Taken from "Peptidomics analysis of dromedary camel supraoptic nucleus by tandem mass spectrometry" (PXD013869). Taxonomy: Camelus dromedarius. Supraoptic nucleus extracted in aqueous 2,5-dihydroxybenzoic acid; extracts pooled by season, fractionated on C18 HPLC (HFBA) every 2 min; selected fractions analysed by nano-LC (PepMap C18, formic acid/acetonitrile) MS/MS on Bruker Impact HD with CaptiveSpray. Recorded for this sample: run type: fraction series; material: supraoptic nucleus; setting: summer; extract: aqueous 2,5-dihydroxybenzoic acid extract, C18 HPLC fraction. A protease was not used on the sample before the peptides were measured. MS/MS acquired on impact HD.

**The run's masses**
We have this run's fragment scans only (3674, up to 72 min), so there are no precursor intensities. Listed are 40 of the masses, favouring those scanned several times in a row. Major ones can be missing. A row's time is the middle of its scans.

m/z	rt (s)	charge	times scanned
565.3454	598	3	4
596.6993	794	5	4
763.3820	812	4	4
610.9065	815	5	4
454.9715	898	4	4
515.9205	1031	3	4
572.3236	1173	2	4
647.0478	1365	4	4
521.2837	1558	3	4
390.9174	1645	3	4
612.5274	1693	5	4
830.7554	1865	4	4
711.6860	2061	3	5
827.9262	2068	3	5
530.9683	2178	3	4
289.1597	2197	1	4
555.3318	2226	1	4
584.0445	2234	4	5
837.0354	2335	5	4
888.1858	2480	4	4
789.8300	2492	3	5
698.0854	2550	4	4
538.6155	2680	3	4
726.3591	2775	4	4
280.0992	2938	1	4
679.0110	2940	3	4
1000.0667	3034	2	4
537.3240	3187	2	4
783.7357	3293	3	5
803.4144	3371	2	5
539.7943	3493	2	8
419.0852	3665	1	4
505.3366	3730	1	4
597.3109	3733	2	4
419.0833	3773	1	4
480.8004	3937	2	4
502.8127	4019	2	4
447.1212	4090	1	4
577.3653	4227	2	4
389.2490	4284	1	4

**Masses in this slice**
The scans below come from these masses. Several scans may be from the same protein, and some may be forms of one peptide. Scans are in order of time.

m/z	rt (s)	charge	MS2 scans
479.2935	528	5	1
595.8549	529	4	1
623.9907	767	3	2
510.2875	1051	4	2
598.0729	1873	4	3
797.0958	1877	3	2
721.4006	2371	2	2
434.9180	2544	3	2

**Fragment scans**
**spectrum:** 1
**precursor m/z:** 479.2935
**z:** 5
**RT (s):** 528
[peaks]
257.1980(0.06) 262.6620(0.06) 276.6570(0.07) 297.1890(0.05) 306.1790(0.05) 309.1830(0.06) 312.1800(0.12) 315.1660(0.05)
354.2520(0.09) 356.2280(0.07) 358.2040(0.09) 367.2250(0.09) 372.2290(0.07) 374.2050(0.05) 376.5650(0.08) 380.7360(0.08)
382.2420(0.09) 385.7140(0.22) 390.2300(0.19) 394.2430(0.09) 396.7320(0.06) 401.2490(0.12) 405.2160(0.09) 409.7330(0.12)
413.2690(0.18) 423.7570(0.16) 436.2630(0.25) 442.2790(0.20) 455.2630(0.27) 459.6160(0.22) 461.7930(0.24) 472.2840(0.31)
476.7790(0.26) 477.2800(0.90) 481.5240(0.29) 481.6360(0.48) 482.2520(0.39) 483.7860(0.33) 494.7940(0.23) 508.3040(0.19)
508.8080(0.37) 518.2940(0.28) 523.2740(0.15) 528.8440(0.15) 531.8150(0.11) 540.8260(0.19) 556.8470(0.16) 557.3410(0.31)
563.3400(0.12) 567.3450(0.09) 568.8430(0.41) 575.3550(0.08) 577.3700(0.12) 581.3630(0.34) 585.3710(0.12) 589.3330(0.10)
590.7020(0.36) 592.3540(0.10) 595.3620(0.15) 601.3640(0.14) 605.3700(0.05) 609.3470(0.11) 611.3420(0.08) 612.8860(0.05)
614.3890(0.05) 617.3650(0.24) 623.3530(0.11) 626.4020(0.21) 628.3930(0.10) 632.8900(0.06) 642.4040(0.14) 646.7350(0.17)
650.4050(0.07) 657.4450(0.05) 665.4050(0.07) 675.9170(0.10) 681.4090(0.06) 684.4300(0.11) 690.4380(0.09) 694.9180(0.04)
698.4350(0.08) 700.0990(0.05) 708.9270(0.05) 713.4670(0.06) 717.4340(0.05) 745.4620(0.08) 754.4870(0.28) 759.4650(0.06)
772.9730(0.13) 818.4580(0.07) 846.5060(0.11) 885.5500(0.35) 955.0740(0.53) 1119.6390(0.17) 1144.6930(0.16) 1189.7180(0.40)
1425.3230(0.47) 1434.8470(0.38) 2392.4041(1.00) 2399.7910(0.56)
Top candidate: PAKSAPAPKKGSKKAVTKVQKKD (very strong, 99%)
Source protein: a variant or close relative of Histone H4 (Cadr_000022244, A0A5N4CT25)
Annotated peaks:
ion	m/z
y_9²⁺	508.81
y_16³⁺	590.70
y_16²⁺	885.55
y_4	518.29
b_5	455.26
y_5	617.37
b_14³⁺	459.62
PKKGSK internal	626.40
y_3	390.23
b_11-H2O²⁺	508.30
y_18³⁺	646.74
y_10	1144.69
y_7²⁺	423.76
y_14²⁺	772.97
KKGS internal	401.25
b_7²⁺	312.18
y_7	846.51
b_7	623.35
y_11-NH3²⁺	628.39
y_10³⁺	382.24
PKK internal	354.25
PAPK internal	394.24
y_6	745.46
b_6²⁺	276.66
KVQ internal	356.23
y_3-H2O	372.23
y_5²⁺	309.18
b_3	297.19
y_13²⁺	708.93
y_17³⁺	614.39

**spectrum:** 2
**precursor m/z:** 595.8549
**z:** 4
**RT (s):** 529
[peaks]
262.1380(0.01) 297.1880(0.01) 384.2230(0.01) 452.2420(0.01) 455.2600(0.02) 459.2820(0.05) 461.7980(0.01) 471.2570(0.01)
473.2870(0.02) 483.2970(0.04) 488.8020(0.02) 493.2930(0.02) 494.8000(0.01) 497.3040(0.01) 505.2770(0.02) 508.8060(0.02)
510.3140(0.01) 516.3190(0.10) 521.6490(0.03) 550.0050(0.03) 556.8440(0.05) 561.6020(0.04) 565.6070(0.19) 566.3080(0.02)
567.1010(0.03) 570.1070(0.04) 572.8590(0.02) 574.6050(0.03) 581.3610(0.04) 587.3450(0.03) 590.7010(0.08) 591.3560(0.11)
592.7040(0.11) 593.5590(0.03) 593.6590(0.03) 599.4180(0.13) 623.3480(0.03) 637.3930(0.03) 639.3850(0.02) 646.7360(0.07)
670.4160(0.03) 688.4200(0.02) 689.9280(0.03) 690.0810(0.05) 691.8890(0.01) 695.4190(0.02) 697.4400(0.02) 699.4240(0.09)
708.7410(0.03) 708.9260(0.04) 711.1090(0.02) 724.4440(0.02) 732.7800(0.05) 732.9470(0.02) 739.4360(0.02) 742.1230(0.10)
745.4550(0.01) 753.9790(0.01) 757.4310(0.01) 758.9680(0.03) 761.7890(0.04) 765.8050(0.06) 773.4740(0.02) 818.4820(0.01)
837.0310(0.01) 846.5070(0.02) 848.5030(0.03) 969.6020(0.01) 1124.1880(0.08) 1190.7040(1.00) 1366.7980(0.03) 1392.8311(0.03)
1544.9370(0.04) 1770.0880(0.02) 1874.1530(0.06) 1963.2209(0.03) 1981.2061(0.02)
Top candidate: PSKSAPAPKKGSKKAVTKAQKKD (very strong, 99%)
Source protein: a variant or close relative of Histone H4 (Cadr_000022244, A0A5N4CT25)
Annotated peaks:
ion	m/z
precursor²⁺	1190.70
precursor-H2O⁴⁺	591.36
y_6-H2O	699.42
b_22²⁺	1124.19
y_20³⁺	690.08
y_8²⁺	459.28
y_21³⁺	732.78
y_22³⁺	761.79
b_16-H2O	1544.94
y_16³⁺	581.36
y_18³⁺	637.39
b_16³⁺	521.65
y_14²⁺	758.97
b_14	1392.83
b_16-NH3²⁺	773.47
y_19	1981.21
b_14-NH3²⁺	688.42
y_7	818.48
KSAP internal	384.22
b_5	471.26
y_2	262.14
y_9²⁺	494.80

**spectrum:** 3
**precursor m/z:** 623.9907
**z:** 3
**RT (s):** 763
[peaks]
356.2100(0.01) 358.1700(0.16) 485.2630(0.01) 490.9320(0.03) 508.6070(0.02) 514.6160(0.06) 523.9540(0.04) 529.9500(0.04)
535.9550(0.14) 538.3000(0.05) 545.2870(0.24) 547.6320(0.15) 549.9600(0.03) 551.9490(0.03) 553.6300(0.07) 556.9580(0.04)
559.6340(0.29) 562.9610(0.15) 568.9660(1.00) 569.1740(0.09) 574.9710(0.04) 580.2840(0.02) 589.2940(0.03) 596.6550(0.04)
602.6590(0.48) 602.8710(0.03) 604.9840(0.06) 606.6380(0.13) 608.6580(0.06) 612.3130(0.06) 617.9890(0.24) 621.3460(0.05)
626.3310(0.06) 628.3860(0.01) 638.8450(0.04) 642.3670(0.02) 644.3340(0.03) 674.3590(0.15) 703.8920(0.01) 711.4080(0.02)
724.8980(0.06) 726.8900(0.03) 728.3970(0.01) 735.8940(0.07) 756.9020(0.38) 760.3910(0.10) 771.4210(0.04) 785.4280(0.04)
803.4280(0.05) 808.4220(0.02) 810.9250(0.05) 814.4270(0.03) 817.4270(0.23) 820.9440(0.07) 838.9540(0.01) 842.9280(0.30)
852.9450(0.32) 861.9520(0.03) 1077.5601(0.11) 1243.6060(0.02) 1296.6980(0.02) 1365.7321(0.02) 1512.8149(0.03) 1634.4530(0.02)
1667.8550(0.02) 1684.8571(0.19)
Top candidate: GKGDPKKPRGKM[Oxidation]SSYAF (very strong, 98%)
Source protein: High mobility group protein B1 (Cadr_000012525, A0A5N4D926)
Annotated peaks:
ion	m/z
precursor-CH4SO³⁺	602.66
y_13²⁺	756.90
b_16²⁺	852.95
y_15²⁺	842.93
precursor-H2O³⁺	617.99
b_15²⁺	817.43
y_15	1684.86
b_4	358.17
b_14²⁺	735.89
y_13-CH4SO²⁺	724.90
y_16³⁺	604.98
y_15-CH4SO²⁺	810.93
b_14-H2O²⁺	726.89
y_14²⁺	814.43
y_13	1512.81
y_11²⁺	644.33
b_13-H2O	1365.73
b_7	711.41
b_15-H2O²⁺	808.42
y_10²⁺	580.28
b_12	1296.70
b_7²⁺	356.21

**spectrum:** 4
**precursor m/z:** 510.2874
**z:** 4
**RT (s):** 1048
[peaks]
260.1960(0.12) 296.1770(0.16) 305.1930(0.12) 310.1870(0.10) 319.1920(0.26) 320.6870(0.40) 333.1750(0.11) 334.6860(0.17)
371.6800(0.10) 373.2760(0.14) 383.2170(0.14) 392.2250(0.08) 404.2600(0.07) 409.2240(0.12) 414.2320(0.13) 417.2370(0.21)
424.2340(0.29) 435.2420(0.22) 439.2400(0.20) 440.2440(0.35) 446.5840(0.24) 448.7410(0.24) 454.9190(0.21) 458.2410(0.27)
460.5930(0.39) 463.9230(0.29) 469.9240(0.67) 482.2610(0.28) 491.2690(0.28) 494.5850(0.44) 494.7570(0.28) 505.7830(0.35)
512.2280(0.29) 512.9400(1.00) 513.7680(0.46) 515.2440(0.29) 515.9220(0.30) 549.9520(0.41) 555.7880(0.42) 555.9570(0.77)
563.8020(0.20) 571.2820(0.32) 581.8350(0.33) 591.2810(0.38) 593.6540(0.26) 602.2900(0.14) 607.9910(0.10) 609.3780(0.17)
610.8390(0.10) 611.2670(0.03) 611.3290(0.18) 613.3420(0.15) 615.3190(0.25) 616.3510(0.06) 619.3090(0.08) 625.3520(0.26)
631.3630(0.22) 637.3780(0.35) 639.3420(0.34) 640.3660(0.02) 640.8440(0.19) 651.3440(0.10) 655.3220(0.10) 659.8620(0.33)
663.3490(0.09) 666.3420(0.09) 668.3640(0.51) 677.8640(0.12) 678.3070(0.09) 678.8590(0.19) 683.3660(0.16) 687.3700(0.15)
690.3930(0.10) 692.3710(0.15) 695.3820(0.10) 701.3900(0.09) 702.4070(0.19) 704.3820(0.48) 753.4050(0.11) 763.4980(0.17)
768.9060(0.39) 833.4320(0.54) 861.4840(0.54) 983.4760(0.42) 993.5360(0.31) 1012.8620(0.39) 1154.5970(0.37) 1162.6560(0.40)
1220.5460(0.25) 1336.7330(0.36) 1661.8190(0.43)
Top candidate: PRKPSAPKKGDSSAEELKL (strong, 90%)
Source protein: 60S ribosomal protein L13 (Cadr_000024992, A0A5N4CQB6)
Annotated peaks:
ion	m/z
b_15³⁺	512.94
b_16³⁺	555.96
b_14³⁺	469.92
b_16²⁺	833.43
b_14²⁺	704.38
b_11	1162.66
b_15²⁺	768.91
b_13	1336.73
precursor-H2O⁴⁺	505.78
b_6	637.38
b_11²⁺	581.84
b_13-H2O²⁺	659.86
b_12²⁺	625.35
b_6²⁺	319.19
b_17³⁺	593.65
y_5	631.36
b_12³⁺	417.24
y_6	702.41
a_6	609.38
y_13-H2O²⁺	692.37
y_3	373.28
y_2	260.20
b_6-H2O²⁺	310.19
b_14-H2O²⁺	695.38
y_13²⁺	701.39
b_12-H2O²⁺	616.35

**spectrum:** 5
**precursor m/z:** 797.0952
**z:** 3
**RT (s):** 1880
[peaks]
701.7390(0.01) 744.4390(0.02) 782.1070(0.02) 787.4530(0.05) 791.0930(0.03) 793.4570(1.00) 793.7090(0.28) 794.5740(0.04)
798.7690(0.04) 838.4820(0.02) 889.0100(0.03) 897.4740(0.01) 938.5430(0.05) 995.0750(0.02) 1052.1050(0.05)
Top candidate: PGELAKHAVSEGTKAVTKYTSSK (weak, 60%)
Source protein: Histone H4 (Cadr_000022244, A0A5N4CT25), if the peptide is right
Annotated peaks:
ion	m/z
precursor-H2O³⁺	791.09
y_17²⁺	897.47

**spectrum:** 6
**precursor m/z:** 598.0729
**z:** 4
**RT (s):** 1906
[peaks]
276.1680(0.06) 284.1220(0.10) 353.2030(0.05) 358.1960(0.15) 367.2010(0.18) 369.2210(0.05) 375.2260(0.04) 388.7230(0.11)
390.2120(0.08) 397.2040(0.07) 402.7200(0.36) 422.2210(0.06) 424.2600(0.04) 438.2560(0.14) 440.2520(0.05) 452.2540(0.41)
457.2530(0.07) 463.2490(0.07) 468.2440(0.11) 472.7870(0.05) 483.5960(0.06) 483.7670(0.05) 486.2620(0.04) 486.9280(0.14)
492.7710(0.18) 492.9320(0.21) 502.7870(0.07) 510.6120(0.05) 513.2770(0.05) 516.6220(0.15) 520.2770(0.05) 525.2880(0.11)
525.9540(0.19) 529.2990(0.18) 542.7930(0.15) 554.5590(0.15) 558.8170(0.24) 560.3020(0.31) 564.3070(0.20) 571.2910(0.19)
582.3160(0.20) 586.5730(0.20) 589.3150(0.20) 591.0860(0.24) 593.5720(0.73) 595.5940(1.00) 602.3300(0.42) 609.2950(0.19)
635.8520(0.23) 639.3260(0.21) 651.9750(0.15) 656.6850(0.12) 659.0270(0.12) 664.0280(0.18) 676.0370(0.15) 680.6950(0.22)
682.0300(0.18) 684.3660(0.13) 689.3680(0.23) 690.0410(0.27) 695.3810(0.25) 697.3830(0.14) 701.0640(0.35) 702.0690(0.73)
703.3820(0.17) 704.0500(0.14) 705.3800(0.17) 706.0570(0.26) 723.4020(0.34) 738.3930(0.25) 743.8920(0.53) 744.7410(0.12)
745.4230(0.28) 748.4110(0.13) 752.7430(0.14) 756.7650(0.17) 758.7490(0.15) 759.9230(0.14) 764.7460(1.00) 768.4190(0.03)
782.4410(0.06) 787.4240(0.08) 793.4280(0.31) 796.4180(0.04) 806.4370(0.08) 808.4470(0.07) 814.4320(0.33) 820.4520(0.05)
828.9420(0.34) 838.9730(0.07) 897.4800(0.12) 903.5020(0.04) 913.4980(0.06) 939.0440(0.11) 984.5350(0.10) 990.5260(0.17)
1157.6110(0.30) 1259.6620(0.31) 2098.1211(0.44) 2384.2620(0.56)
Top candidate: PGELAKHAVSEGTKAVTKYTSSK (very strong, 99%)
Source protein: Histone H4 (Cadr_000022244, A0A5N4CT25)
Annotated peaks:
ion	m/z
y_22³⁺	764.75
precursor-H2O⁴⁺	593.57
y_14²⁺	743.89
b_18³⁺	602.33
b_9²⁺	452.25
b_8²⁺	402.72
y_16²⁺	828.94
y_7	814.43
b_11²⁺	560.30
b_13-H2O	1259.66
y_15²⁺	793.43
y_6-H2O	695.38
y_12²⁺	635.85
b_15³⁺	492.93
b_13²⁺	639.33
b_16³⁺	525.95
b_7²⁺	367.20
y_9²⁺	492.77
b_10	990.53
b_14²⁺	703.38
b_7-H2O²⁺	358.20
y_17²⁺	897.48
b_19³⁺	656.69
b_5	468.24
y_9	984.54
b_3	284.12
b_8-NH3	787.42
y_8²⁺	457.25
b_4	397.20
y_8	913.50
y_4	422.22
a_5	440.25
y_9-H2O²⁺	483.77
y_7-H2O	796.42
b_9	903.50

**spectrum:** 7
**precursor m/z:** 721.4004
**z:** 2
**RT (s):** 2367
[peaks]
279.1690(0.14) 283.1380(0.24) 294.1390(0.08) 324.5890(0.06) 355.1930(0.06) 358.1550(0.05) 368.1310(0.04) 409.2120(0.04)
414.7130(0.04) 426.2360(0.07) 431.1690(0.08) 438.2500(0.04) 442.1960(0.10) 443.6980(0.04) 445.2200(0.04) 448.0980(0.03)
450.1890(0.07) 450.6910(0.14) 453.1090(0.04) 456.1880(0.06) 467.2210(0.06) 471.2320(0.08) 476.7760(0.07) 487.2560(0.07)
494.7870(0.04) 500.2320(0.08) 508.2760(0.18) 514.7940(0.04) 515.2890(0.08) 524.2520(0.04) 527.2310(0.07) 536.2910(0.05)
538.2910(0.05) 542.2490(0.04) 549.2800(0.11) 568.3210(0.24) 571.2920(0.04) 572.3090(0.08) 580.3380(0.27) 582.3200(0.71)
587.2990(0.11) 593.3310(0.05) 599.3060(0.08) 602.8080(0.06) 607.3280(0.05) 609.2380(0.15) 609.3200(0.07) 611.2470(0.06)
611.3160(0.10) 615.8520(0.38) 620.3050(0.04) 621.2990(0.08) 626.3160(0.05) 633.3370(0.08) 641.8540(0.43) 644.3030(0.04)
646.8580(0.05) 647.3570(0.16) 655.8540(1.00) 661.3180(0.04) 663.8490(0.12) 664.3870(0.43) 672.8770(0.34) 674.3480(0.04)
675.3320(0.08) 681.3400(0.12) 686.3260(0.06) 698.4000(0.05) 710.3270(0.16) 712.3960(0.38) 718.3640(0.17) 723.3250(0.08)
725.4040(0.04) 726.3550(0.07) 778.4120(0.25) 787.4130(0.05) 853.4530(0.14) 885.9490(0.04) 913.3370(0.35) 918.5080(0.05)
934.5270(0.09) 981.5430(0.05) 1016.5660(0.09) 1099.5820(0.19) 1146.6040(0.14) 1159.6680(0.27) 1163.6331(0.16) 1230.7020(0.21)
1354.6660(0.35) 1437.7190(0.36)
Top candidate: PNAPKRPPSAFFL (very strong, 98%)
Source protein: High mobility group protein B1 (Cadr_000012525, A0A5N4D926)
Annotated peaks:
ion	m/z
b_12²⁺	655.85
b_11²⁺	582.32
b_6	664.39
y_11²⁺	615.85
precursor-H2O²⁺	712.40
y_12²⁺	672.88
y_10²⁺	580.34
y_10	1159.67
y_7	778.41
b_3	283.14
y_11	1230.70
b_11	1163.63
b_6-NH3	647.36
b_11-NH3	1146.60
y_2	279.17
b_10	1016.57
y_8	934.53
y_3	426.24
b_12-H2O²⁺	646.86

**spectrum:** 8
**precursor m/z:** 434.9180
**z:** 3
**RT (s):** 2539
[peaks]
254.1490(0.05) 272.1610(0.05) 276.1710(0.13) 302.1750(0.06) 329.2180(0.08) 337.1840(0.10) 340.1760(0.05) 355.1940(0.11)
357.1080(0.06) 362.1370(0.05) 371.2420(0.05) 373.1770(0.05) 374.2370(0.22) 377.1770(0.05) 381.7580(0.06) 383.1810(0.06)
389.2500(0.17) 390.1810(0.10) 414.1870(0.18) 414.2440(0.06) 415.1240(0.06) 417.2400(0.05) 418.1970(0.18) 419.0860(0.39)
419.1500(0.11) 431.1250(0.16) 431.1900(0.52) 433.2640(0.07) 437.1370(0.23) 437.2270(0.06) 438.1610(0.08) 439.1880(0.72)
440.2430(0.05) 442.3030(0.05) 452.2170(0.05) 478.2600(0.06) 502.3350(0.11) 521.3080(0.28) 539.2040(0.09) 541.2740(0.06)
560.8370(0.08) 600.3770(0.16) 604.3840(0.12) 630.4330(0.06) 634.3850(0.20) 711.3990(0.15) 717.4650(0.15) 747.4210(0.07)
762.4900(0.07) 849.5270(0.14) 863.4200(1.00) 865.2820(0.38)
Top candidate: no reliable match

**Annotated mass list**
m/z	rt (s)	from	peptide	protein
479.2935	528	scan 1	PAKSAPAPKKGSKKAVTKVQKKD	a variant or close relative of Histone H4 (A0A5N4CT25)
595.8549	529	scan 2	PSKSAPAPKKGSKKAVTKAQKKD	a variant or close relative of Histone H4 (A0A5N4CT25)
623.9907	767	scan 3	GKGDPKKPRGKM[Oxidation]SSYAF	High mobility group protein B1 (A0A5N4D926)
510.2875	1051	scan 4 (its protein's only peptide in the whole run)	PRKPSAPKKGDSSAEELKL	60S ribosomal protein L13 (A0A5N4CQB6) (rests on one peptide)
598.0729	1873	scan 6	PGELAKHAVSEGTKAVTKYTSSK	Histone H4 (A0A5N4CT25)
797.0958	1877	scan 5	PGELAKHAVSEGTKAVTKYTSSK (uncertain)	Histone H4 (A0A5N4CT25), if the peptide is right
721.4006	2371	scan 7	PNAPKRPPSAFFL	High mobility group protein B1 (A0A5N4D926)
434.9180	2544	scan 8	unlabelled	-

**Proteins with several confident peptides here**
- Scans 1, 2 and 6: 3 peptides of Histone H4 (Cadr_000022244, A0A5N4CT25) or of its close relatives. Scan 5 may belong here too.
- Scans 3 and 7: 2 peptides of High mobility group protein B1 (Cadr_000012525, A0A5N4D926). These scans cover residues 10-26 and 100-112 of its 223 residues.